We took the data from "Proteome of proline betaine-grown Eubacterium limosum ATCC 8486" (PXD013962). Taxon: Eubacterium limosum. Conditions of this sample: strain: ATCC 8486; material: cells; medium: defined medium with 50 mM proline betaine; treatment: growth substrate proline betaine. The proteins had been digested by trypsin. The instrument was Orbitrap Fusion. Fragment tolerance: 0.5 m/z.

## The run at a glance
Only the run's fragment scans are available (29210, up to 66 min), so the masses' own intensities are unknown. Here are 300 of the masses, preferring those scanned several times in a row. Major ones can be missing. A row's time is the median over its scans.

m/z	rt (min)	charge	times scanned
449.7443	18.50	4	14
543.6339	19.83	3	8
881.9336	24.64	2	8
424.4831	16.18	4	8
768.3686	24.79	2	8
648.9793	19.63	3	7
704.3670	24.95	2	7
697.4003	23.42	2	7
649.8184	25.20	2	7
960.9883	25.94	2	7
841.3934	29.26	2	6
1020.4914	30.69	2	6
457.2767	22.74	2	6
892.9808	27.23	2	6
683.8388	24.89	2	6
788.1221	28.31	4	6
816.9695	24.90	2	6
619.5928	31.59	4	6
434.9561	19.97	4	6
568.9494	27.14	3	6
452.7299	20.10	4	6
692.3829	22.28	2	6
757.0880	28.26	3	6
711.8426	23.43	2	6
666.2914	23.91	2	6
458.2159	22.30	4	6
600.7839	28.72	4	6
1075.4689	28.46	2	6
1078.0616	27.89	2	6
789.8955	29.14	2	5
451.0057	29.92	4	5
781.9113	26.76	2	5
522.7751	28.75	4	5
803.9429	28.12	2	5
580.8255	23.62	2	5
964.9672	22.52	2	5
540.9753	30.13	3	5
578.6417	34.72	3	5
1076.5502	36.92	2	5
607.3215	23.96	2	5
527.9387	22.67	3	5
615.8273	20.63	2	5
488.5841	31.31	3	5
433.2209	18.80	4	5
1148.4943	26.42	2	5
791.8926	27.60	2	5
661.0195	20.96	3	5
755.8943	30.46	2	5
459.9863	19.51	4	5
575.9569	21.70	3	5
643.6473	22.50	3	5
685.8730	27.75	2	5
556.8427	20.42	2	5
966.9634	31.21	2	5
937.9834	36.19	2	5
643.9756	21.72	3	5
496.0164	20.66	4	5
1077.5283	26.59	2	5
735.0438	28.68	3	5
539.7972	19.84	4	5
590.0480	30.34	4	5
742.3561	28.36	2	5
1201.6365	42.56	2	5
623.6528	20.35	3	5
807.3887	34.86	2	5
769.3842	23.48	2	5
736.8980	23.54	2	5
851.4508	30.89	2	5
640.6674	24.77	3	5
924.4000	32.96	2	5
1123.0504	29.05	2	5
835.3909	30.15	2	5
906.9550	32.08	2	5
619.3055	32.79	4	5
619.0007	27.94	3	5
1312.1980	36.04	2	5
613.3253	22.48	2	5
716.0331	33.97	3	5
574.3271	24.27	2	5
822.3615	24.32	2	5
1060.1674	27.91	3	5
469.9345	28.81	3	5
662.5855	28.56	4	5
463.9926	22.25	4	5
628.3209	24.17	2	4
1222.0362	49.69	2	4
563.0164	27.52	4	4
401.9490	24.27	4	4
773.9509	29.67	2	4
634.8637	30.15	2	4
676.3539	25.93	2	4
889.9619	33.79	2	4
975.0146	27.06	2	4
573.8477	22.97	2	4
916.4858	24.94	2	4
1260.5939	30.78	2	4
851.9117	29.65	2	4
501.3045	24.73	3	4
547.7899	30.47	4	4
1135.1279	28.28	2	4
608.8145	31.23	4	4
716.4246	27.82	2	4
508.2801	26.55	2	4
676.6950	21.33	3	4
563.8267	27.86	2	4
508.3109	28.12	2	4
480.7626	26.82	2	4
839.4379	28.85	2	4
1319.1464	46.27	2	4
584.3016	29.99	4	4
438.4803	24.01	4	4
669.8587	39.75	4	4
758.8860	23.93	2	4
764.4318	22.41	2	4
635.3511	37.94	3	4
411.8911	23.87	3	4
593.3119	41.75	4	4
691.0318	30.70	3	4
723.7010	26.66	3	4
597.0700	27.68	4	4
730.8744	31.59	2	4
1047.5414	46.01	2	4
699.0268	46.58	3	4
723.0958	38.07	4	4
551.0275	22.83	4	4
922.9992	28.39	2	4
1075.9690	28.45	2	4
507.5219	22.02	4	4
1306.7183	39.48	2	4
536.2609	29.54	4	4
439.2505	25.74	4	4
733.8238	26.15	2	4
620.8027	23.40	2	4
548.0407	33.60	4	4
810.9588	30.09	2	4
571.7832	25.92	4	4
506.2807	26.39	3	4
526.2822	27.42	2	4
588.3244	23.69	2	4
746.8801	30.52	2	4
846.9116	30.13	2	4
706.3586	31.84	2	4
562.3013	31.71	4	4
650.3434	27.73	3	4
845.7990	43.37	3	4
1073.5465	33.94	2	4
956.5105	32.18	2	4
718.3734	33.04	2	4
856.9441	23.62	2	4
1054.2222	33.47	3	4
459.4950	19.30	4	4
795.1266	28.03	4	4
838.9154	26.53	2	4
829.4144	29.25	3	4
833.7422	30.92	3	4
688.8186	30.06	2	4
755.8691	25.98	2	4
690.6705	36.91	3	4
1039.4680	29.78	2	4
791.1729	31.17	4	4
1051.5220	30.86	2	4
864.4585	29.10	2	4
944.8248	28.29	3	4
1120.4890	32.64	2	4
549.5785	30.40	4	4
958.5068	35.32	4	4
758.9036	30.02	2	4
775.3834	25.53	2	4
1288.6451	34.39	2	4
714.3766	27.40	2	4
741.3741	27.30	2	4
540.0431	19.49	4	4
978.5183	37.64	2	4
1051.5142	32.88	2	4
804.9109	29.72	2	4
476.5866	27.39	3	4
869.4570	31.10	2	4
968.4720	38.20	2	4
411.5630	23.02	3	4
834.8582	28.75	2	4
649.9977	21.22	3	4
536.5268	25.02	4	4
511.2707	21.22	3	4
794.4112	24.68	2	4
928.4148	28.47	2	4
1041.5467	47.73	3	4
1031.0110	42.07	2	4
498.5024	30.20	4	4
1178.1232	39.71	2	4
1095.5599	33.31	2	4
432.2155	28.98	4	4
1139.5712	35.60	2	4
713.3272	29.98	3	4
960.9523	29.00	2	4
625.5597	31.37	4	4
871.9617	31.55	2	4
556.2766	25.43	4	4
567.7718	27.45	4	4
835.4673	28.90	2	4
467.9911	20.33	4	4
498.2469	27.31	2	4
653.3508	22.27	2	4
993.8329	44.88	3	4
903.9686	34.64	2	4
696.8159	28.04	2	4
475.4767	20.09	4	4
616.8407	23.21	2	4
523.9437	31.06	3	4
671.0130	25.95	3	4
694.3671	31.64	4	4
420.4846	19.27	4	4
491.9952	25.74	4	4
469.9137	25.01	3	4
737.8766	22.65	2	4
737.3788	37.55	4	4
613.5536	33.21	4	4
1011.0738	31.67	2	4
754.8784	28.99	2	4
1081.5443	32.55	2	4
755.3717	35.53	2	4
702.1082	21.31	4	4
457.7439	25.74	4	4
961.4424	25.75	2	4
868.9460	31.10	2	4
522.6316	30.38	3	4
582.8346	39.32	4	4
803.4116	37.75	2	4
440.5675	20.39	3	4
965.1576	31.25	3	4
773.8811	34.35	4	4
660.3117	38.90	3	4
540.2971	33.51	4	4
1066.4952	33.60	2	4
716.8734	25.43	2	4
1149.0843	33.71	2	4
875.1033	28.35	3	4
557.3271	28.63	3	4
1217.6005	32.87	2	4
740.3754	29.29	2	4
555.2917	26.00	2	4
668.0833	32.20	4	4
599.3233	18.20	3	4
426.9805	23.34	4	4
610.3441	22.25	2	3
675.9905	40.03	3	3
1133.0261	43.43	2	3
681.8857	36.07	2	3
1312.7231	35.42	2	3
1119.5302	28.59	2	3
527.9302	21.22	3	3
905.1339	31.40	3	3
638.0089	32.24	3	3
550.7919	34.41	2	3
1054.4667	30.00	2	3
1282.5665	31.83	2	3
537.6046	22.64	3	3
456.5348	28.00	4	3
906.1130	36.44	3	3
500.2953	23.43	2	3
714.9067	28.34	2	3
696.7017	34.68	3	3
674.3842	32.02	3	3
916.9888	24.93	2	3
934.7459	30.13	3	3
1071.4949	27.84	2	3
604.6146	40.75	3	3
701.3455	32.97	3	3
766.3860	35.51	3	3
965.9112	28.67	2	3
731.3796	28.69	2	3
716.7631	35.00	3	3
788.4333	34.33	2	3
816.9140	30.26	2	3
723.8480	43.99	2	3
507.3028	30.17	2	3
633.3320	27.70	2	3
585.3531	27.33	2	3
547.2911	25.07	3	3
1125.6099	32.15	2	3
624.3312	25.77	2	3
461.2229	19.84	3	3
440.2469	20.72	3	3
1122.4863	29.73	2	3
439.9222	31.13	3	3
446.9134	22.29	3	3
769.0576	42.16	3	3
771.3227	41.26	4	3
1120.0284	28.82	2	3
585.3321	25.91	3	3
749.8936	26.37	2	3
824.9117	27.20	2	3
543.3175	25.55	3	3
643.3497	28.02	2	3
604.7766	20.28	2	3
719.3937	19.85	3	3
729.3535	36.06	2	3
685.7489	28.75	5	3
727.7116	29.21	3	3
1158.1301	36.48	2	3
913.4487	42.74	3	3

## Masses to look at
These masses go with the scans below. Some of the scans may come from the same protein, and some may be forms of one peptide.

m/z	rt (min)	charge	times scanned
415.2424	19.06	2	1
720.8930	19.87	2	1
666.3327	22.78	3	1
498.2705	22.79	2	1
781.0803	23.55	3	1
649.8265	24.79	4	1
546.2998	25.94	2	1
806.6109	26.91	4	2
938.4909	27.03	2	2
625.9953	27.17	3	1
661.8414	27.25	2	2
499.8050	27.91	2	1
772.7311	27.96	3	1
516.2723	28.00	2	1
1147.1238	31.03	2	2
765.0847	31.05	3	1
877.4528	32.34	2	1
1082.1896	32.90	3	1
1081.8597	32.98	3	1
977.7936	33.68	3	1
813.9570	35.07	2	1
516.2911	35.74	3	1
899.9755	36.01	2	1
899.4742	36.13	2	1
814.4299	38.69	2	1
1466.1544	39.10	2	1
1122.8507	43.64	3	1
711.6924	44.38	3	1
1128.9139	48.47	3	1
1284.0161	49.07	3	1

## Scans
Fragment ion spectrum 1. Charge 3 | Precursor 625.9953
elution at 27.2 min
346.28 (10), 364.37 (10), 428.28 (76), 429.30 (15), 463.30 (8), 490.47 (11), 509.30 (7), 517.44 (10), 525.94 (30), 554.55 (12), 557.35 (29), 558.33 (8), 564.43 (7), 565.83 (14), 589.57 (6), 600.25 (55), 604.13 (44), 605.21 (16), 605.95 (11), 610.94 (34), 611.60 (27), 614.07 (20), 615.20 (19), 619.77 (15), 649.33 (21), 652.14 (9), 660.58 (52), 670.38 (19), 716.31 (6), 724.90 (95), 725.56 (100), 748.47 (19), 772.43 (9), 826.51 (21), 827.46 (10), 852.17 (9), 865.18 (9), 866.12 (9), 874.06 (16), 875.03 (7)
Fragment annotation: 428.28 is y_4, 429.30 is y_4 13C, 490.47 is b_10++, 525.94 is b_11++, 554.55 is b_12++, 557.35 is y_5, 558.33 is y_5 13C, 564.43 is b_5-H2O, 604.13 is b_13++, 660.58 is b_14++, 670.38 is y_6, 724.90 is b_15++, 826.51 is y_8, 827.46 is y_8 13C
Ranked matches:
* NC[+57.0215]HIGAGAVVAGVLEPPSK: high
Protein: 2,3,4,5-tetrahydropyridine-2,6-dicarboxylate N-acetyltransferase (dapH, A0AAC9QU90)

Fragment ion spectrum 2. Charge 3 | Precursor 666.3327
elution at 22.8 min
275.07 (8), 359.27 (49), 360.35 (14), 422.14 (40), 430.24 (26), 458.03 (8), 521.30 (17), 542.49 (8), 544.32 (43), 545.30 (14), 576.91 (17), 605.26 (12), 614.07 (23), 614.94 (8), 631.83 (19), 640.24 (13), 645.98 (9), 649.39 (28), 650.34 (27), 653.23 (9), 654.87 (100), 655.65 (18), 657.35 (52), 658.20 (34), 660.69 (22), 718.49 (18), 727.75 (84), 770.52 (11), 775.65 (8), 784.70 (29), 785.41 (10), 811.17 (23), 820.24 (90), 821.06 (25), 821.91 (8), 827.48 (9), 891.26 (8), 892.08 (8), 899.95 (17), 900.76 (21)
Fragment annotation: 359.27 is y_3, 360.35 is y_3 13C, 430.24 is y_4, 458.03 is y_9++, 542.49 is b_12++, 544.32 is y_5, 545.30 is y_5 13C, 576.91 is b_13-H2O++, 605.26 is b_14-H2O++, 657.35 is y_6, 660.69 is parent-H2O+++, 718.49 is b_16-H2O++, 727.75 is b_16++, 770.52 is y_7, 784.70 is b_17++, 820.24 is b_18++, 827.48 is y_8, 899.95 is y_19++
Ranked matches:
* VVMEGAHGSGGTSGILNAPSR: high
Protein: Triose-phosphate isomerase (B2M23_02790, A0AAC9W230)

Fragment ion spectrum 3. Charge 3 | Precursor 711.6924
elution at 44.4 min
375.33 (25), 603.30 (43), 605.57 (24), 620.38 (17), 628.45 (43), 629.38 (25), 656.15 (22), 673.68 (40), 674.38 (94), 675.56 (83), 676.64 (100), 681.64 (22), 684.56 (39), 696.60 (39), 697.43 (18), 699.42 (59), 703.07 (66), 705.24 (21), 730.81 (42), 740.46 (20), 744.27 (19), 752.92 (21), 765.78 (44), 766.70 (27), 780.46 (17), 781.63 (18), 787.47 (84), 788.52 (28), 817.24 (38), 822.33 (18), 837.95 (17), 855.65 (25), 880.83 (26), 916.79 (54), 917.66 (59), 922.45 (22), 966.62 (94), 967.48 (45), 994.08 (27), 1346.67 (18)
Fragment annotation: 375.33 is y_3, 603.30 is y_5, 673.68 is b_13++ or y_12++, 674.38 is y_6 or b_7, 730.81 is y_13++ or b_14++, 765.78 is b_15++, 787.47 is y_7 or b_8, 994.08 is b_19++, 1346.67 is b_13 or y_12
Ranked matches:
* SADETAVIMADELIADLDLK: high
Protein: Dihydroxyacetone kinase subunit DhaK (PTZ04_15435, A0ABT5URR0)

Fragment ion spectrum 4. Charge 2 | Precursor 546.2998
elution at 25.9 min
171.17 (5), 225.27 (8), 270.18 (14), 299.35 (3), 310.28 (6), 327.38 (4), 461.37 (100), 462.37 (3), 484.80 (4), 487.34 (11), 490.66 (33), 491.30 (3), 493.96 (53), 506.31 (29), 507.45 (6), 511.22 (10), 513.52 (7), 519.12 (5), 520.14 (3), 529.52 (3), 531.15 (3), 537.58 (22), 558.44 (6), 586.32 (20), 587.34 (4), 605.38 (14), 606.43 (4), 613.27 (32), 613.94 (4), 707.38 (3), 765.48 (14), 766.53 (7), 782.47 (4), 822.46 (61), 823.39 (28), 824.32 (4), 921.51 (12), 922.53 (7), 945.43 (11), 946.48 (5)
Fragment annotation: 171.17 is b_2, 270.18 is b_3, 299.35 is a_4, 310.28 is y_2, 461.37 is y_8++, 487.34 is b_5, 506.31 is y_4, 507.45 is y_4 13C, 537.58 is parent-H2O++, 586.32 is b_6, 605.38 is y_5, 606.43 is y_5 13C, 765.48 is y_6, 766.53 is y_6 13C, 782.47 is b_8, 822.46 is y_7, 823.39 is y_7 13C, 921.51 is y_8, 922.53 is y_8 13C, 945.43 is b_9, 946.48 is b_9 13C
Ranked matches:
* GLVGC[+57.0215]VPVYK: very high
Protein: Dihydroxyacetone kinase subunit DhaK (PTZ04_15435, A0ABT5URR0)

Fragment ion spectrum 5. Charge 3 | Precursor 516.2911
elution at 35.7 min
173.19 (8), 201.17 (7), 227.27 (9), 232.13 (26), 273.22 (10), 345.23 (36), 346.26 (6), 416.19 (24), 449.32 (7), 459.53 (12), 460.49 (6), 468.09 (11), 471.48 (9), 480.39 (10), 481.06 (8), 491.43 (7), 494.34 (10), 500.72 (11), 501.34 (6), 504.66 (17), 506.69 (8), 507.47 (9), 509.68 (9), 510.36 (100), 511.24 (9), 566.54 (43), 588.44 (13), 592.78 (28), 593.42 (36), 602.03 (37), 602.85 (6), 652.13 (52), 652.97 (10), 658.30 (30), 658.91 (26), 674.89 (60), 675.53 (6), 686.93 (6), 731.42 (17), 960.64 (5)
Fragment annotation: 173.19 is y_3++, 227.27 is b_2, 232.13 is y_2, 345.23 is y_3, 416.19 is y_4, 468.09 is y_9++, 471.48 is b_9-H2O++, 480.39 is b_9++, 494.34 is b_5-NH3, 506.69 is b_10-H2O++, 510.36 is parent-H2O+++, 566.54 is b_11++, 588.44 is y_6, 592.78 is b_12-H2O++, 602.03 is b_12++, 658.30 is b_13++, 686.93 is b_14++
Ranked matches:
* LLNAVTAFEATALGR: very high
Protein: Bifunctional enoyl-CoA hydratase/phosphate acetyltransferase (PTZ04_13800, A0ABT5UQV1)

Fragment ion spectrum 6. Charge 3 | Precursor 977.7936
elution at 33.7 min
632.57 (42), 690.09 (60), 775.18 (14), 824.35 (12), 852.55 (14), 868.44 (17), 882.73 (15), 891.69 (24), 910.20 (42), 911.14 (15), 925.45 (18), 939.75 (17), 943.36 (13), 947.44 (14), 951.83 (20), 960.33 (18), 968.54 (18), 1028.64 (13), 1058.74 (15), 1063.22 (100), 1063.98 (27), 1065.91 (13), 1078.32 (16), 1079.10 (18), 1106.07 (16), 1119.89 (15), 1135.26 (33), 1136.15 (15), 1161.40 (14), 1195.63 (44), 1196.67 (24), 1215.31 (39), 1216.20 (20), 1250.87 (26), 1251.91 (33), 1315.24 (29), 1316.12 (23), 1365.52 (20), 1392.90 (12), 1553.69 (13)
Fragment annotation: none made
Ranked matches: unknown

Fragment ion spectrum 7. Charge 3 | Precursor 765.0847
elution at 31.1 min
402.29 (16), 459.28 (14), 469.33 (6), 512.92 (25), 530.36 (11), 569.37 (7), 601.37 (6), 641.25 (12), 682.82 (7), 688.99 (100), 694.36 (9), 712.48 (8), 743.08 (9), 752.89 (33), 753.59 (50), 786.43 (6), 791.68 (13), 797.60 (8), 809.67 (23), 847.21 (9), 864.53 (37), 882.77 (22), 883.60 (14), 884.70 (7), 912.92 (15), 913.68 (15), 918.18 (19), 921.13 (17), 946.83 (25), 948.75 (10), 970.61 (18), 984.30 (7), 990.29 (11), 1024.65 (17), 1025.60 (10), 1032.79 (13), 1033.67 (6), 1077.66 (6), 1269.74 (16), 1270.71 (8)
Fragment annotation: 402.29 is y_4, 459.28 is y_5, 469.33 is b_6, 512.92 is y_12++, 530.36 is y_6, 569.37 is y_13++, 601.37 is y_7, 694.36 is b_9-H2O, 712.48 is b_9, 791.68 is y_17++, 797.60 is b_18++, 847.21 is b_19++, 882.77 is b_20++, 912.92 is y_20++, 918.18 is b_21++, 946.83 is b_22++, 948.75 is y_21++, 984.30 is y_22++, 990.29 is b_23++, 1024.65 is y_12, 1025.60 is y_12 13C, 1269.74 is b_14, 1270.71 is b_14 13C
Ranked matches:
* GAVVAAGSVVTEDIPAGVVAAGSPAK: very high
Protein: 2,3,4,5-tetrahydropyridine-2,6-dicarboxylate N-acetyltransferase (dapH, A0AAC9QU90)

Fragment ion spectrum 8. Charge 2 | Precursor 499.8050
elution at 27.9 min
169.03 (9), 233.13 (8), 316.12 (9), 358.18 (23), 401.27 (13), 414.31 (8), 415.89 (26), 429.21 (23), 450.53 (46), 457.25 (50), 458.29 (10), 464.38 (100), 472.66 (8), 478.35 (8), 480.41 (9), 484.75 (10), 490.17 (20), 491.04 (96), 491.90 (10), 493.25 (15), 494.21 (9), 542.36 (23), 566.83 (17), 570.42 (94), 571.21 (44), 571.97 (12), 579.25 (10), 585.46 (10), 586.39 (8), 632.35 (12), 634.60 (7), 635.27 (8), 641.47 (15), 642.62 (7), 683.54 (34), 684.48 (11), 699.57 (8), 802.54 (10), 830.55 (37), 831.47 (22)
Fragment annotation: 169.03 is b_2, 316.12 is b_3, 358.18 is y_3, 401.27 is a_4, 415.89 is y_7++, 429.21 is b_4, 457.25 is y_4, 458.29 is y_4 13C, 464.38 is y_8++, 491.04 is parent-H2O++, 542.36 is b_5, 570.42 is y_5, 641.47 is b_6, 642.62 is b_6 13C, 683.54 is y_6, 684.48 is y_6 13C, 830.55 is y_7, 831.47 is y_7 13C
Ranked matches:
* APFLIVNPK: very high
Protein: Triose-phosphate isomerase (B2M23_02790, A0AAC9W230)

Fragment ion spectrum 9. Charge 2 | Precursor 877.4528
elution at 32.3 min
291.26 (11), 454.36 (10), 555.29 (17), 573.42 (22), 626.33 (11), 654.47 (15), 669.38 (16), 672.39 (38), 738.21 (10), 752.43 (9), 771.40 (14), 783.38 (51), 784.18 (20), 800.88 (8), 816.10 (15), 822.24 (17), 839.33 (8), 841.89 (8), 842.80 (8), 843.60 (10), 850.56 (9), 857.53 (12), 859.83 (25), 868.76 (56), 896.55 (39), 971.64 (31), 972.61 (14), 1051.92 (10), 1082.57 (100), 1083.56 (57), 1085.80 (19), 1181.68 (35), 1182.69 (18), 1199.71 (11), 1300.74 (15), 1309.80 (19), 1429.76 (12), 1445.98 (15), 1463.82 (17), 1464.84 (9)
Fragment annotation: 291.26 is y_3, 454.36 is y_4, 555.29 is y_5 or b_5-H2O, 573.42 is b_5, 654.47 is b_6-H2O, 669.38 is y_6, 672.39 is b_6, 771.40 is y_13++, 783.38 is y_7, 784.18 is y_7 13C, 868.76 is parent-H2O++, 896.55 is y_8, 971.64 is b_8, 972.61 is b_8 13C, 1082.57 is y_9, 1083.56 is y_9 13C, 1085.80 is b_9, 1181.68 is y_10, 1199.71 is b_10, 1300.74 is b_11, 1309.80 is y_11, 1463.82 is b_12, 1464.84 is b_12 13C
Ranked matches:
* VLMTQVWLNNTYSGK: very high
Protein: DUF1906 domain-containing protein (B2M23_03420, A0AAC9W274)

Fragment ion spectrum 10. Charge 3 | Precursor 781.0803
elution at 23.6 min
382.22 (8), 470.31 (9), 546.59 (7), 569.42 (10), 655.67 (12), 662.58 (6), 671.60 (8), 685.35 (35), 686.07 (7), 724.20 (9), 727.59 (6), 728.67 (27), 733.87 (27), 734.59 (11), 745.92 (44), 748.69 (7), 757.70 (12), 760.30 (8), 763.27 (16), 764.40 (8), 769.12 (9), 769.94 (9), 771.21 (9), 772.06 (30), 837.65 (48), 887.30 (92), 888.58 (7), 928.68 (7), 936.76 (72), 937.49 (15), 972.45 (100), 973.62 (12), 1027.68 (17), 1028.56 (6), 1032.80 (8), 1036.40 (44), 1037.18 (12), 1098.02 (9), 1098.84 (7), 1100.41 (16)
Fragment annotation: 382.22 is b_5-NH3, 470.31 is b_6, 569.42 is b_7, 655.67 is y_12++, 685.35 is b_14++, 724.20 is y_13++, 733.87 is b_15++ or y_21+++, 757.70 is y_22+++, 772.06 is y_14-H2O++, 837.65 is y_15++, 887.30 is y_16++, 936.76 is y_17++, 972.45 is y_9 or y_18++, 1032.80 is b_11, 1036.40 is y_19++, 1098.02 is b_22++, 1100.41 is y_21++
Ranked matches:
* AAGAQAVVLNHAEHPVTTAQLDK: high
Protein: Triose-phosphate isomerase (B2M23_02790, A0AAC9W230)

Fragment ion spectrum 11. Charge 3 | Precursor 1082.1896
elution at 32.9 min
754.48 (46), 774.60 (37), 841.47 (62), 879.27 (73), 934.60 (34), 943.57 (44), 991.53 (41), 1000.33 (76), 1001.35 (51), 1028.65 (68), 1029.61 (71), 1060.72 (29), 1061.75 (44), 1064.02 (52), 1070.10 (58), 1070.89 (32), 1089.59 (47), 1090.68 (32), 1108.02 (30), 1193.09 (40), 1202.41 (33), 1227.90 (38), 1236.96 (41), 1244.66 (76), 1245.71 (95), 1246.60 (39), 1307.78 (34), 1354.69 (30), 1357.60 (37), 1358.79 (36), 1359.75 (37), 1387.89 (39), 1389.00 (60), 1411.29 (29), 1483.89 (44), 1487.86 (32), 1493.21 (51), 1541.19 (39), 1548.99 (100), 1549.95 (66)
Fragment annotation: 754.48 is y_6, 841.47 is y_7, 1029.61 is y_9, 1108.02 is b_21++, 1202.41 is b_23++, 1244.66 is y_12, 1245.71 is b_24++, 1357.60 is y_13, 1358.79 is y_13 13C, 1359.75 is b_12, 1411.29 is b_27++
Ranked matches:
* AVAQ[+0.9840]LKPDMMIC[+57.0215]EPTSLIGTGSTSSEDYIK as its M+1 isotope: moderate
* AVAQLKPDMMIC[+57.0215]EPTSLIGTGSTSSEDYIK as its M+2 isotope: very low
Deamidation and a 13C precursor both add about 1 Da.
Protein: Triose-phosphate isomerase (B2M23_02790, A0AAC9W230)

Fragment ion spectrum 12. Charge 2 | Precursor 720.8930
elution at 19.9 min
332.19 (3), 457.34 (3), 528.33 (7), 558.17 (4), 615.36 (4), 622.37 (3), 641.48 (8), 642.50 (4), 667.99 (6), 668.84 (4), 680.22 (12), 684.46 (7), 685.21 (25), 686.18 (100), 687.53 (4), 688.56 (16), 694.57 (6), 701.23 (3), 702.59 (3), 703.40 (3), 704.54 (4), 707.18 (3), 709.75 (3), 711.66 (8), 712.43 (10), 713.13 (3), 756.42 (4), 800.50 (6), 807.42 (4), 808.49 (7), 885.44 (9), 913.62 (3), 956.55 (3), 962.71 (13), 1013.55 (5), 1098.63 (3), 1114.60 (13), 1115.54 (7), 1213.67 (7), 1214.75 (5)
Fragment annotation: 457.34 is y_4, 528.33 is y_5, 641.48 is y_6, 642.50 is y_6 13C, 711.66 is parent-H2O++, 756.42 is y_7, 800.50 is b_7, 885.44 is y_8, 913.62 is b_8, 956.55 is a_9, 1013.55 is y_9, 1098.63 is b_10, 1114.60 is y_10, 1115.54 is y_10 13C, 1213.67 is y_11, 1214.75 is y_11 13C
Ranked matches:
* KVVTQEDIANAPR: very high
Protein: Dihydroxyacetone kinase subunit DhaK (PTZ04_15435, A0ABT5URR0)

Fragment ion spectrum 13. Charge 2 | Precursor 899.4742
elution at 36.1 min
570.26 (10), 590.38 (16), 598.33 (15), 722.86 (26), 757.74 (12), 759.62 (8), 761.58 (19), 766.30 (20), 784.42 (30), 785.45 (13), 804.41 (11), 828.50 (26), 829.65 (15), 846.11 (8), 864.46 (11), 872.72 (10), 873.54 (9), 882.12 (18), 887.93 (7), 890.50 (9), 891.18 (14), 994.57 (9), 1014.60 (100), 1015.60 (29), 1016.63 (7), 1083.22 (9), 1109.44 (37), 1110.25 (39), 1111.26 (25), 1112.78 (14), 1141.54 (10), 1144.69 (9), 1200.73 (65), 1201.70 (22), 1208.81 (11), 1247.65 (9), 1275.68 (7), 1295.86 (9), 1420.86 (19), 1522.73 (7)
Fragment annotation: 570.26 is a_5, 590.38 is y_5, 598.33 is b_5, 761.58 is y_13++, 784.42 is b_6, 785.45 is b_6 13C, 804.41 is y_7, 890.50 is parent-H2O++, 994.57 is b_8, 1014.60 is y_9, 1015.60 is y_9 13C, 1200.73 is y_10, 1201.70 is y_10 13C, 1208.81 is b_10, 1295.86 is b_11, 1420.86 is y_12
Ranked matches:
* YLTGYWPITISEINK: very high
Protein: DUF1906 domain-containing protein (B2M23_03420, A0AAC9W274)

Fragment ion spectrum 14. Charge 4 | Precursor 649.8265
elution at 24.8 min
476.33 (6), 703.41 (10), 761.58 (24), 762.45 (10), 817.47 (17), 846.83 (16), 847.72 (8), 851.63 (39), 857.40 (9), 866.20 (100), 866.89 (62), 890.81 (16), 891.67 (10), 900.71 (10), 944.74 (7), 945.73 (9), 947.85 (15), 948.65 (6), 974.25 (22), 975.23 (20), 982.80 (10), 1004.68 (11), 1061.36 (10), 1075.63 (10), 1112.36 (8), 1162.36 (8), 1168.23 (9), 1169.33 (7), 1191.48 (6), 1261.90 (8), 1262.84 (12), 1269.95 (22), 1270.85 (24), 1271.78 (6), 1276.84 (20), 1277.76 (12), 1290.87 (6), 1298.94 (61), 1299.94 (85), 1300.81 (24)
Fragment annotation: none made
Ranked matches: no peptide assigned

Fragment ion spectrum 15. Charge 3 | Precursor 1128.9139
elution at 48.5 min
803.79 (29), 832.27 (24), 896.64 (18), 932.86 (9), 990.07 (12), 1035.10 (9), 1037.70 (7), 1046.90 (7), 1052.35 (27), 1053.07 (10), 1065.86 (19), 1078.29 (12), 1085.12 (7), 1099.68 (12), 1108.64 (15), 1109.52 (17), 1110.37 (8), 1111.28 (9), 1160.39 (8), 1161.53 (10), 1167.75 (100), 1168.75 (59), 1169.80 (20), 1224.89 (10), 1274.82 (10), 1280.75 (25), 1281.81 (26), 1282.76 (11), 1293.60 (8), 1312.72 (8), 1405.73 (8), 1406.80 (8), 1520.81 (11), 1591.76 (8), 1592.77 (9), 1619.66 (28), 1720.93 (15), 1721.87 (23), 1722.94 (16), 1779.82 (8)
Fragment annotation: 803.79 is y_15++, 832.27 is y_16++, 896.64 is y_17++, 1160.39 is y_22++, 1167.75 is y_11, 1168.75 is y_11 13C, 1224.89 is y_23++, 1280.75 is y_12, 1293.60 is b_11, 1406.80 is b_12, 1592.77 is b_14, 1619.66 is b_30++, 1721.87 is b_15, 1722.94 is b_15 13C
Ranked matches:
* DFAENEMVEN[+0.9840]LLDAEGPEVLPITLIDGVLVK as its M+1 isotope: low
* DFAENEMVENLLDAEGPEVLPITLIDGVLVK as its M+2 isotope: very low
* DFAEN[+0.9840]EMVENLLDAEGPEVLPITLIDGVLVK as its M+1 isotope: very low
Deamidation and a 13C precursor both add about 1 Da.
Protein: Arsenical resistance operon trans-acting repressor ArsD (B2M23_04675, A0AAC9W2E9)

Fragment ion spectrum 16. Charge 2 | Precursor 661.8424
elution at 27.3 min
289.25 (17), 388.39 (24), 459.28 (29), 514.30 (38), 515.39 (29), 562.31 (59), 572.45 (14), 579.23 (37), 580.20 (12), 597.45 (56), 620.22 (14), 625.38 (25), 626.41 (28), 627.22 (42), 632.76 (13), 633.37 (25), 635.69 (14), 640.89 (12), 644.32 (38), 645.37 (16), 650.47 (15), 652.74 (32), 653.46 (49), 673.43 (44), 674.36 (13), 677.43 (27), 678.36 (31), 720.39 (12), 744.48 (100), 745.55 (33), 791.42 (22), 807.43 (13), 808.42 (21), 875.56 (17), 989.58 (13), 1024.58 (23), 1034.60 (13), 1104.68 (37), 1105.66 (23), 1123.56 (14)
Fragment annotation: 289.25 is y_3, 388.39 is y_4, 459.28 is y_5, 562.31 is b_5-NH3, 572.45 is y_6, 579.23 is b_5, 580.20 is b_5 13C, 652.74 is parent-H2O++, 673.43 is y_7, 674.36 is y_7 13C, 744.48 is y_8, 745.55 is y_8 13C, 875.56 is y_9, 989.58 is y_10, 1034.60 is b_10, 1104.68 is y_11
Ranked matches:
* FADNMATIAVAAK: very high
Protein: Dihydroxyacetone kinase subunit DhaK (PTZ04_15435, A0ABT5URR0)

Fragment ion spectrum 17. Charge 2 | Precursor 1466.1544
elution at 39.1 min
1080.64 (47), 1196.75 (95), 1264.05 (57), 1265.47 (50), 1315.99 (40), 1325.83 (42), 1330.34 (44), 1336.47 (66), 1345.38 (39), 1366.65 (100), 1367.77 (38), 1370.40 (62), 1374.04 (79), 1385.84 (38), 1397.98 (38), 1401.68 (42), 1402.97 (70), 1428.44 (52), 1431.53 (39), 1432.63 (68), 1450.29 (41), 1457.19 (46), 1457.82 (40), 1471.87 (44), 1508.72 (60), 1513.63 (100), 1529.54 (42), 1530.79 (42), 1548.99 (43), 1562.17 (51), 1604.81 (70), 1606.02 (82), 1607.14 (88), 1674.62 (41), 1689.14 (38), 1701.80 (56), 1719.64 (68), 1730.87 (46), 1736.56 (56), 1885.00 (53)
Fragment annotation: 1196.75 is y_10, 1345.38 is y_23++, 1366.65 is y_12, 1367.77 is y_12 13C, 1457.19 is parent-H2O++, 1513.63 is y_13, 1885.00 is y_16
Ranked matches:
* QGGYPSNTEIANWFGITEDTIAAC[+57.0215]C[+57.0215]R: high
Protein: Arsenical resistance operon trans-acting repressor ArsD (B2M23_04675, A0AAC9W2E9)

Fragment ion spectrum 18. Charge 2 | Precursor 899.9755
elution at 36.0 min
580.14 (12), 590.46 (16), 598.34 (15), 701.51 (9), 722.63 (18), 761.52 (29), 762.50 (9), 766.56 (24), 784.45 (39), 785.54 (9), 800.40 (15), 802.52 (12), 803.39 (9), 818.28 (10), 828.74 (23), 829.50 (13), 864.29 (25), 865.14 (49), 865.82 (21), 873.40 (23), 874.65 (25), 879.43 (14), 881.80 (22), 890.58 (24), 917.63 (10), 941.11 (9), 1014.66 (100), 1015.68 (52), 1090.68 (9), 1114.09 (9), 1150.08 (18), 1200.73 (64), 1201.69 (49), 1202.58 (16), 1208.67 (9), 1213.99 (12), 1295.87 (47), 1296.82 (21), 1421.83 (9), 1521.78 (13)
Fragment annotation: 590.46 is y_5, 598.34 is b_5, 761.52 is y_13++, 766.56 is b_6-H2O, 784.45 is b_6, 785.54 is b_6 13C, 818.28 is y_14++, 890.58 is parent-H2O++, 917.63 is y_8, 1014.66 is y_9, 1015.68 is y_9 13C, 1200.73 is y_10, 1201.69 is y_10 13C, 1208.67 is b_10, 1295.87 is b_11, 1296.82 is b_11 13C, 1521.78 is y_13
Ranked matches:
* YLTGYWPITISEINK as its M+1 isotope: very high
Protein: DUF1906 domain-containing protein (B2M23_03420, A0AAC9W274)

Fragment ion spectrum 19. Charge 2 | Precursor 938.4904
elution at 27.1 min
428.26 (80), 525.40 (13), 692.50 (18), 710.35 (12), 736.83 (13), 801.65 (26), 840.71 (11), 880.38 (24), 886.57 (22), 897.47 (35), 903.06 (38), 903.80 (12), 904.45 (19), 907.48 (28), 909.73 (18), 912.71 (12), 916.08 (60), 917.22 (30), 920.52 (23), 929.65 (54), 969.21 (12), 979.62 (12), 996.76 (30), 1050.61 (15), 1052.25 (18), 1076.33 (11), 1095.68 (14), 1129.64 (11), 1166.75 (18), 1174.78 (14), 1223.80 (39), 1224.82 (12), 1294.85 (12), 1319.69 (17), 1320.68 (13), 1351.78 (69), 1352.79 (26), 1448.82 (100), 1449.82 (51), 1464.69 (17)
Fragment annotation: 428.26 is y_4, 525.40 is b_4, 692.50 is b_7-H2O, 710.35 is b_7, 801.65 is y_17++, 880.38 is b_9, 897.47 is y_9, 929.65 is parent-H2O++, 979.62 is b_10 or y_10-NH3, 996.76 is y_10, 1050.61 is b_11, 1095.68 is y_11, 1166.75 is y_12, 1223.80 is y_13, 1224.82 is y_13 13C, 1294.85 is y_14, 1319.69 is b_14, 1320.68 is b_14 13C, 1351.78 is y_15, 1352.79 is y_15 13C, 1448.82 is b_15, 1449.82 is b_15 13C, 1464.69 is y_16
Ranked matches:
* NC[+57.0215]HIGAGAVVAGVLEPPSK: very high
Protein: 2,3,4,5-tetrahydropyridine-2,6-dicarboxylate N-acetyltransferase (dapH, A0AAC9QU90)

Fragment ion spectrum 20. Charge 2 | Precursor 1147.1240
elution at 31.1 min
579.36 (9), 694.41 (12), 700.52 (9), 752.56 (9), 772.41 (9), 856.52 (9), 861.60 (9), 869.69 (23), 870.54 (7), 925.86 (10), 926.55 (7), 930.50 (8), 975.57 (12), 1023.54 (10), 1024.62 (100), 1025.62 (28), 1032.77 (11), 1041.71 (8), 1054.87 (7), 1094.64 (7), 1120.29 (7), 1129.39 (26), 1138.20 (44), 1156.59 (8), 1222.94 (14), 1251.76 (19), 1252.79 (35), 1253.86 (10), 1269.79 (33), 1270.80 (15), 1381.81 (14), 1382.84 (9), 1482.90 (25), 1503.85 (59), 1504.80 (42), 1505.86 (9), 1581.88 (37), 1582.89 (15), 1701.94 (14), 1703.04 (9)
Fragment annotation: 694.41 is b_9-H2O, 700.52 is y_8, 856.52 is y_10, 1023.54 is b_12-H2O, 1024.62 is y_12, 1025.62 is y_12 13C, 1041.71 is b_12, 1138.20 is parent-H2O++, 1156.59 is b_13, 1251.76 is b_14-H2O, 1252.79 is y_14, 1253.86 is y_14 13C, 1269.79 is b_14, 1270.80 is b_14 13C, 1381.81 is y_15, 1382.84 is y_15 13C, 1482.90 is y_16, 1581.88 is y_17, 1582.89 is y_17 13C
Ranked matches:
* GAVVAAGSVVTEDIPAGVVAAGSPAK: high
Protein: 2,3,4,5-tetrahydropyridine-2,6-dicarboxylate N-acetyltransferase (dapH, A0AAC9QU90)

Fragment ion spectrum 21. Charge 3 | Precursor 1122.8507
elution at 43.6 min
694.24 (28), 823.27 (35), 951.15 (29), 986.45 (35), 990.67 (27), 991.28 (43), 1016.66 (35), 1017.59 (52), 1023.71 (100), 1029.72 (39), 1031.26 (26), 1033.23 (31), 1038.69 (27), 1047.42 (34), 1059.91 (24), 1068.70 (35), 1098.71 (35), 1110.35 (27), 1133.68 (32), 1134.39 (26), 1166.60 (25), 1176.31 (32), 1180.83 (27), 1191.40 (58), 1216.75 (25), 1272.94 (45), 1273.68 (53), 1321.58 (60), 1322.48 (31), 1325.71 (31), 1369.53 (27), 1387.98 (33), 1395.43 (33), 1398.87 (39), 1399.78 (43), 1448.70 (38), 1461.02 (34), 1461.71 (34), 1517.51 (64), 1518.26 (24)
Fragment annotation: 694.24 is b_7 or y_14++, 823.27 is b_8, 986.45 is b_9, 991.28 is b_18++, 1016.66 is y_10, 1023.71 is y_20++, 1038.69 is b_19-H2O++, 1047.42 is b_19++, 1176.31 is b_22++, 1191.40 is y_23++, 1216.75 is y_12, 1272.94 is y_24++, 1273.68 is y_13, 1321.58 is b_12, 1322.48 is b_12 13C, 1325.71 is b_25++, 1369.53 is b_26++, 1461.02 is b_28++
Ranked matches:
* SSDLAGYEYYGDPSAC[+57.0215]MIIGEAGEISALLDAK: low
Protein: 2,3,4,5-tetrahydropyridine-2,6-dicarboxylate N-acetyltransferase (dapH, A0AAC9QU90), if the peptide is right

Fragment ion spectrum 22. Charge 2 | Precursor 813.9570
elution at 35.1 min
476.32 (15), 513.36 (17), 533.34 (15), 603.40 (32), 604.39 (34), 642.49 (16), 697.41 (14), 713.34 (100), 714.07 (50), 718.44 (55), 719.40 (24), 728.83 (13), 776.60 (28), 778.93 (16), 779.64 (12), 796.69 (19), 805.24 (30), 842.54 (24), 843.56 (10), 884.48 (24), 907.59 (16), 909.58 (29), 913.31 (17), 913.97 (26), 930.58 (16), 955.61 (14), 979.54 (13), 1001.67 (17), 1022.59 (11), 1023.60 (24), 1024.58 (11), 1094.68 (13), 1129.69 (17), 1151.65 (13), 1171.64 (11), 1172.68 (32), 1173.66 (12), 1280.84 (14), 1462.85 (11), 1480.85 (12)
Fragment annotation: 476.32 is y_4, 533.34 is y_5, 604.39 is y_6, 697.41 is b_7, 718.44 is y_7, 719.40 is y_7 13C, 805.24 is parent-H2O++, 909.58 is b_9, 930.58 is y_9, 1001.67 is y_10, 1023.60 is b_10, 1024.58 is b_10 13C, 1094.68 is b_11, 1129.69 is y_11, 1151.65 is b_12, 1280.84 is b_13, 1462.85 is b_15-H2O, 1480.85 is b_15
Ranked matches:
* VDAVIQALVNAGETVK: very high
Protein: Arsenical resistance operon trans-acting repressor ArsD (B2M23_04675, A0AAC9W2E9)

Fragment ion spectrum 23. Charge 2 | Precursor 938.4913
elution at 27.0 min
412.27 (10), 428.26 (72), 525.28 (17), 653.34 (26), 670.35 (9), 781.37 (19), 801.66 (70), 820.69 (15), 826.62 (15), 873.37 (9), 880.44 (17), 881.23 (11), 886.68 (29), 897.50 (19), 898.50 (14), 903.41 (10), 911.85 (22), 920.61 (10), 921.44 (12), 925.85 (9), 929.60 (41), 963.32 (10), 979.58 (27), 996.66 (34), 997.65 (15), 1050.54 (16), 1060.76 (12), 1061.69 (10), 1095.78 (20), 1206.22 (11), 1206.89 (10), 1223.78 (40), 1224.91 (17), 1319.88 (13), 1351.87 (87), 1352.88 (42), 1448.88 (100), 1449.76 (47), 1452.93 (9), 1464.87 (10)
Same precursor as scan 19 and at about the same time. The peaks in common include scan 19's y_4, y_9, y_10, y_11, y_13, y_15, y_16 and y_17++.
Fragment annotation: 412.27 is b_3, 428.26 is y_4, 525.28 is b_4, 653.34 is b_6, 670.35 is y_6, 781.37 is b_8, 801.66 is y_17++, 826.62 is y_8, 880.44 is b_9, 897.50 is y_9, 898.50 is y_9 13C, 929.60 is parent-H2O++, 979.58 is b_10, 996.66 is y_10, 997.65 is y_10 13C, 1050.54 is b_11, 1095.78 is y_11, 1223.78 is y_13, 1224.91 is y_13 13C, 1319.88 is b_14, 1351.87 is y_15, 1352.88 is y_15 13C, 1448.88 is b_15, 1449.76 is b_15 13C, 1464.87 is y_16
Ranked matches:
* NC[+57.0215]HIGAGAVVAGVLEPPSK: very high
Protein: 2,3,4,5-tetrahydropyridine-2,6-dicarboxylate N-acetyltransferase (dapH, A0AAC9QU90)

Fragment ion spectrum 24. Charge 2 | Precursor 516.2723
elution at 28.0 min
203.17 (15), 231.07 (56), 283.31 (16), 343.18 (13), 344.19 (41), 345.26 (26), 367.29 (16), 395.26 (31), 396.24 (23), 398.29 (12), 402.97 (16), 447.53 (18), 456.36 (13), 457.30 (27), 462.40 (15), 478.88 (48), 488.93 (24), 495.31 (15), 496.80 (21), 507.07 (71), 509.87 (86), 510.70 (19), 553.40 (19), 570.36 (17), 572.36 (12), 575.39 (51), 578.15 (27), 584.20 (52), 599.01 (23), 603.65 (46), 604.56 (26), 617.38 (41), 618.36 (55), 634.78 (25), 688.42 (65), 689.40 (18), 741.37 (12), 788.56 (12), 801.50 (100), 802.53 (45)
Fragment annotation: 203.17 is a_2, 231.07 is b_2, 344.19 is b_3, 345.26 is y_3, 457.30 is b_4, 478.88 is b_8++, 507.07 is parent-H2O++, 572.36 is b_5, 575.39 is y_5, 688.42 is y_6, 689.40 is y_6 13C, 801.50 is y_7, 802.53 is y_7 13C
Ranked matches:
* TELLDDLRG: very high
Protein: 2,3,4,5-tetrahydropyridine-2,6-dicarboxylate N-acetyltransferase (dapH, A0AAC9QU90)

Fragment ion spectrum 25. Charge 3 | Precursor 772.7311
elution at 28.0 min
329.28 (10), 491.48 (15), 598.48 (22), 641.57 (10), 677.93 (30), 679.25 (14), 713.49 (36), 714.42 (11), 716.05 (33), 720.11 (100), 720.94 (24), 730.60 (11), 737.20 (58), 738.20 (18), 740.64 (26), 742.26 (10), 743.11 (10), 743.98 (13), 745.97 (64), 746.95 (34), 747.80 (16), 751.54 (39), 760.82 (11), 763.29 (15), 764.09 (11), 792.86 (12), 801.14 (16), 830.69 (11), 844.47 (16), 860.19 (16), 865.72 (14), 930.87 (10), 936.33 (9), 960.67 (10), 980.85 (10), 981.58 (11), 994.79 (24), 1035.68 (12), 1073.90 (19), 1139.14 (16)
Fragment annotation: 329.28 is y_3, 491.48 is y_9++, 598.48 is y_6, 641.57 is y_12++, 677.93 is y_19+++, 713.49 is y_7, 714.42 is y_7 13C, 716.05 is y_20+++, 737.20 is b_14++, 740.64 is y_14++, 844.47 is y_8, 860.19 is b_16++, 865.72 is y_16++, 936.33 is b_18-H2O++ or b_9, 980.85 is y_18++, 981.58 is y_9, 994.79 is b_19++, 1035.68 is b_10, 1073.90 is y_20++
Ranked matches:
* VADATEHIVVTAQHMDGIVPGR: very high
Protein: Triose-phosphate isomerase (B2M23_02790, A0AAC9W230)

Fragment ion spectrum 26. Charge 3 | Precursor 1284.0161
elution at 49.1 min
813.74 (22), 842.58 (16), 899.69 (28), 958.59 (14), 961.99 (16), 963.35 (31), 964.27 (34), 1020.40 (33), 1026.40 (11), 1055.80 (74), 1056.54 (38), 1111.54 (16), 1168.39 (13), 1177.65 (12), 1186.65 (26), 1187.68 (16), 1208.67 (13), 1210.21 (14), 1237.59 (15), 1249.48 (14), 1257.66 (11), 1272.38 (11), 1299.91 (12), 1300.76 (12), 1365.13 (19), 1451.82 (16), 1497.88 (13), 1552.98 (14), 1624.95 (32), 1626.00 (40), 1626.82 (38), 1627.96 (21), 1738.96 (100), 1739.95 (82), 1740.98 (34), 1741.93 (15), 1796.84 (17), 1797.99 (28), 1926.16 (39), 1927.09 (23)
Fragment annotation: 842.58 is b_15++, 958.59 is y_9, 961.99 is y_18++, 963.35 is b_17++, 1020.40 is b_18++, 1026.40 is y_19++, 1055.80 is b_19++, 1111.54 is y_21++, 1186.65 is y_11, 1187.68 is y_11 13C, 1299.91 is y_12, 1300.76 is y_12 13C, 1497.88 is b_13, 1624.95 is y_15, 1626.00 is y_15 13C, 1738.96 is y_16, 1739.95 is y_16 13C, 1796.84 is b_16
Ranked matches:
* FLNQPENIVSELLEGLELANPDIIEVTGNNLVVNK as its M+2 isotope: high
Protein: Dihydroxyacetone kinase subunit DhaK (PTZ04_15435, A0ABT5URR0)

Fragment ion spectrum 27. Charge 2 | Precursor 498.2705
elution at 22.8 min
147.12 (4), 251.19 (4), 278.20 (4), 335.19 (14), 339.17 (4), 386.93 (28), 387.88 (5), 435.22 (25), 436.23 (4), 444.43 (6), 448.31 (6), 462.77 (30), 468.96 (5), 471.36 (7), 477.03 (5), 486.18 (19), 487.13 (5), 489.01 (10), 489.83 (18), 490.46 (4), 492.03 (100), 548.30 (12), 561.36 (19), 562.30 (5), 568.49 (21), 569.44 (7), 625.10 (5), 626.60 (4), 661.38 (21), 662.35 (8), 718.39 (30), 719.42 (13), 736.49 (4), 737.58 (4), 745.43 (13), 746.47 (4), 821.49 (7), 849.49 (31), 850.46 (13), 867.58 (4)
Fragment annotation: 147.12 is y_1, 278.20 is y_2, 335.19 is y_3, 435.22 is b_3, 436.23 is b_3 13C, 448.31 is y_4, 548.30 is b_4, 561.36 is y_5, 562.30 is y_5 13C, 661.38 is b_5, 662.35 is b_5 13C, 718.39 is b_6, 719.42 is b_6 13C, 849.49 is b_7, 850.46 is b_7 13C
Ranked matches:
* RYDIIGMK: very high
Protein: Arsenical resistance operon trans-acting repressor ArsD (B2M23_04675, A0AAC9W2E9)

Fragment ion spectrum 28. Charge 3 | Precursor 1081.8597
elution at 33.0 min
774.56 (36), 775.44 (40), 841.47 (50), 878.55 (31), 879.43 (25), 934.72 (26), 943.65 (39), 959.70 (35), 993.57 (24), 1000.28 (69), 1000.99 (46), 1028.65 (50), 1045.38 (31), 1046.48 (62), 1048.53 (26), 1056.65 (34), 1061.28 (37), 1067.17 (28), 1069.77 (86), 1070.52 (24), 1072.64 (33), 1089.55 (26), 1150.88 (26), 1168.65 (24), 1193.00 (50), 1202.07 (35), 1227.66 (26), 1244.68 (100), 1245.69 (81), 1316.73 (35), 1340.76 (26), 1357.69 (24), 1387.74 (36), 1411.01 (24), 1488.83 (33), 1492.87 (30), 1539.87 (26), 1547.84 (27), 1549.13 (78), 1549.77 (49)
Fragment annotation: 841.47 is y_7, 878.55 is y_17++, 934.72 is b_17-H2O++ or y_18-NH3++, 943.65 is b_17++, 1000.28 is b_18++, 1028.65 is b_19++, 1150.88 is b_22++, 1227.66 is y_12-NH3, 1244.68 is y_12, 1245.69 is y_12 13C, 1316.73 is y_24++, 1340.76 is b_12-H2O or y_13-NH3, 1357.69 is y_13, 1411.01 is b_27++, 1549.13 is b_29++
Ranked matches:
* AVAQLKPDMMIC[+57.0215]EPTSLIGTGSTSSEDYIK as its M+1 isotope: high
Protein: Triose-phosphate isomerase (B2M23_02790, A0AAC9W230)

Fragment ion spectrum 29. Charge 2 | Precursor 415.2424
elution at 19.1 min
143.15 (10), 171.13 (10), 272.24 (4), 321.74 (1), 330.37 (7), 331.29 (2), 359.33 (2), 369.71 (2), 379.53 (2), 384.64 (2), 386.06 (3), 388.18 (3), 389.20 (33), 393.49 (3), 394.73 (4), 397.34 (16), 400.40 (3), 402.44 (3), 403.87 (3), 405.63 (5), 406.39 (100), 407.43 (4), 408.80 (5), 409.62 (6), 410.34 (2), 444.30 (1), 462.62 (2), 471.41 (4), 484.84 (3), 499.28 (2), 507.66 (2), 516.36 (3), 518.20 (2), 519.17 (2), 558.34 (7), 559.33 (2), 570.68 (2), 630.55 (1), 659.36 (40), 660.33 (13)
Fragment annotation: 143.15 is a_2, 171.13 is b_2, 272.24 is b_3, 330.37 is y_7++, 359.33 is b_4, 406.39 is parent-H2O++, 471.41 is y_5, 558.34 is y_6, 559.33 is y_6 13C, 659.36 is y_7, 660.33 is y_7 13C
Ranked matches:
* GITSPVAGK: high
Protein: Bifunctional enoyl-CoA hydratase/phosphate acetyltransferase (PTZ04_13800, A0ABT5UQV1)

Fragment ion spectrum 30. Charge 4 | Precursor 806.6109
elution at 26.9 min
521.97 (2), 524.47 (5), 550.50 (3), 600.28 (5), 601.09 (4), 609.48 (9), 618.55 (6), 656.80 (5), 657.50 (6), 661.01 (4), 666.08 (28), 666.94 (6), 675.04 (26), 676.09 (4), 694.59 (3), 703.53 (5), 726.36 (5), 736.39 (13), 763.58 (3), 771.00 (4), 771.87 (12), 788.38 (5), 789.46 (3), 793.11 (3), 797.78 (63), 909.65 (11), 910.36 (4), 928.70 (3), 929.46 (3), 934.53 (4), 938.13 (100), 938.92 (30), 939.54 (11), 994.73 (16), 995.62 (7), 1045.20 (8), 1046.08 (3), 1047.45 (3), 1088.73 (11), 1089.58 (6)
Fragment annotation: 609.48 is b_13-H2O++, 666.08 is b_14-H2O++, 675.04 is b_14++, 726.36 is y_8, 909.65 is y_18++, 934.53 is b_10, 938.13 is y_19++, 939.54 is b_19-H2O++, 994.73 is y_20++, 1045.20 is y_21++, 1047.45 is b_11, 1088.73 is y_22++
Ranked matches:
* GATHPANGEVISTLGDDEMEVGMGQHGEGGGGR as its M+1 isotope: high
Protein: Dihydroxyacetone kinase subunit DhaK (PTZ04_15435, A0ABT5URR0)

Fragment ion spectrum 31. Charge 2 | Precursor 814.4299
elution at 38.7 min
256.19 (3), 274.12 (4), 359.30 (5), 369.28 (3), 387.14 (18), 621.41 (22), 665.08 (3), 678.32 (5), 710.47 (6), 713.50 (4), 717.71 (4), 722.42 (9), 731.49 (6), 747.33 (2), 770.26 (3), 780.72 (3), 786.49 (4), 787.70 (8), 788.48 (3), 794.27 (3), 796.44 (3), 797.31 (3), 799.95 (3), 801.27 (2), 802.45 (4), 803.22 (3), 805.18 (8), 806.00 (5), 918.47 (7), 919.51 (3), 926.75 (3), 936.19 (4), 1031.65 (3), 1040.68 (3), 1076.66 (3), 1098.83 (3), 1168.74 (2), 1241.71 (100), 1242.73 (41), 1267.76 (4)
Fragment annotation: 256.19 is b_3-H2O, 274.12 is b_3, 359.30 is a_4, 369.28 is b_4-H2O, 387.14 is b_4, 621.41 is y_11++, 710.47 is b_7, 713.50 is y_13++, 786.49 is y_7-NH3, 805.18 is parent-H2O++, 918.47 is y_8, 919.51 is y_8 13C, 1031.65 is y_9, 1168.74 is b_11, 1241.71 is y_11, 1242.73 is y_11 13C, 1267.76 is b_12
Ranked matches:
* N[+0.9840]SAIPLLDLTEVDAR: high
Protein: 2,3,4,5-tetrahydropyridine-2,6-dicarboxylate N-acetyltransferase (dapH, A0AAC9QU90)

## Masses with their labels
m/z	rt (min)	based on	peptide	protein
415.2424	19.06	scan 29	GITSPVAGK	Bifunctional enoyl-CoA hydratase/phosphate acetyltransferase (A0ABT5UQV1)
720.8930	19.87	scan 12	KVVTQEDIANAPR	Dihydroxyacetone kinase subunit DhaK (A0ABT5URR0)
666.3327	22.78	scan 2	VVMEGAHGSGGTSGILNAPSR	Triose-phosphate isomerase (A0AAC9W230)
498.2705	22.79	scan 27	RYDIIGMK	Arsenical resistance operon trans-acting repressor ArsD (A0AAC9W2E9)
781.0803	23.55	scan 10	AAGAQAVVLNHAEHPVTTAQLDK	Triose-phosphate isomerase (A0AAC9W230)
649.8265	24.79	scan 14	unassigned	-
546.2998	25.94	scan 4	GLVGC[+57.0215]VPVYK	Dihydroxyacetone kinase subunit DhaK (A0ABT5URR0)
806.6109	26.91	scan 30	GATHPANGEVISTLGDDEMEVGMGQHGEGGGGR as its M+1 isotope	Dihydroxyacetone kinase subunit DhaK (A0ABT5URR0)
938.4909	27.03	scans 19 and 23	NC[+57.0215]HIGAGAVVAGVLEPPSK	dapH
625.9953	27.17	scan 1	NC[+57.0215]HIGAGAVVAGVLEPPSK	dapH
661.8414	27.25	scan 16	FADNMATIAVAAK	Dihydroxyacetone kinase subunit DhaK (A0ABT5URR0)
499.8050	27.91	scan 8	APFLIVNPK	Triose-phosphate isomerase (A0AAC9W230)
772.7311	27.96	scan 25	VADATEHIVVTAQHMDGIVPGR	Triose-phosphate isomerase (A0AAC9W230)
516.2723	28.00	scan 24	TELLDDLRG	dapH
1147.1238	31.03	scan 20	GAVVAAGSVVTEDIPAGVVAAGSPAK	dapH
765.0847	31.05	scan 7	GAVVAAGSVVTEDIPAGVVAAGSPAK	dapH
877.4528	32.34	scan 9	VLMTQVWLNNTYSGK	DUF1906 domain-containing protein (A0AAC9W274)
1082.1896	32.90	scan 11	AVAQ[+0.9840]LKPDMMIC[+57.0215]EPTSLIGTGSTSSEDYIK as its M+1 isotope (uncertain)	Triose-phosphate isomerase (A0AAC9W230)
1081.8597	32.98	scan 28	AVAQLKPDMMIC[+57.0215]EPTSLIGTGSTSSEDYIK as its M+1 isotope	Triose-phosphate isomerase (A0AAC9W230)
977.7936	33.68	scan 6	unassigned	-
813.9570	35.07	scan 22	VDAVIQALVNAGETVK	Arsenical resistance operon trans-acting repressor ArsD (A0AAC9W2E9)
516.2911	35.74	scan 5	LLNAVTAFEATALGR	Bifunctional enoyl-CoA hydratase/phosphate acetyltransferase (A0ABT5UQV1)
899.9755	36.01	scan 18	YLTGYWPITISEINK as its M+1 isotope	DUF1906 domain-containing protein (A0AAC9W274)
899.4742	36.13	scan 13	YLTGYWPITISEINK	DUF1906 domain-containing protein (A0AAC9W274)
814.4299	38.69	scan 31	N[+0.9840]SAIPLLDLTEVDAR	dapH
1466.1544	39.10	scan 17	QGGYPSNTEIANWFGITEDTIAAC[+57.0215]C[+57.0215]R	Arsenical resistance operon trans-acting repressor ArsD (A0AAC9W2E9)
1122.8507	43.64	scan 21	SSDLAGYEYYGDPSAC[+57.0215]MIIGEAGEISALLDAK (uncertain)	dapH, if the peptide is right
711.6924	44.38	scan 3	SADETAVIMADELIADLDLK	Dihydroxyacetone kinase subunit DhaK (A0ABT5URR0)
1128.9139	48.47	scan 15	DFAENEMVEN[+0.9840]LLDAEGPEVLPITLIDGVLVK as its M+1 isotope (uncertain)	Arsenical resistance operon trans-acting repressor ArsD (A0AAC9W2E9)
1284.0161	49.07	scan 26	FLNQPENIVSELLEGLELANPDIIEVTGNNLVVNK as its M+2 isotope	Dihydroxyacetone kinase subunit DhaK (A0ABT5URR0)

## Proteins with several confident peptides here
- Scans 1, 7, 19, 20, 23, 24 and 31: 4 peptides of 2,3,4,5-tetrahydropyridine-2,6-dicarboxylate N-acetyltransferase (dapH, A0AAC9QU90). These scans cover residues 87-101, 153-171, 197-222 and 235-243 of its 243 residues. Scan 21 may belong here too.
- Scans 2, 8, 10, 11, 25 and 28: 5 peptides of Triose-phosphate isomerase (B2M23_02790, A0AAC9W230). These scans cover residues 7-15, 53-74, 86-108, 132-161 and 191-211 of its 232 residues.
- Scans 3, 4, 12, 16, 26 and 30: 6 peptides of Dihydroxyacetone kinase subunit DhaK (PTZ04_15435, A0ABT5URR0). These scans cover residues 6-40, 131-143, 151-160, 182-227 and 232-251 of its 332 residues.
- Scans 5 and 29: 2 peptides of Bifunctional enoyl-CoA hydratase/phosphate acetyltransferase (PTZ04_13800, A0ABT5UQV1). These scans cover residues 123-137 and 231-239 of its 305 residues.
- Scans 9, 13 and 18: 2 peptides of DUF1906 domain-containing protein (B2M23_03420, A0AAC9W274). These scans cover residues 5-19 and 311-325 of its 711 residues.
- Scans 15, 17, 22 and 27: 4 peptides of Arsenical resistance operon trans-acting repressor ArsD (B2M23_04675, A0AAC9W2E9). These scans cover residues 21-44 and 46-102 of its 120 residues.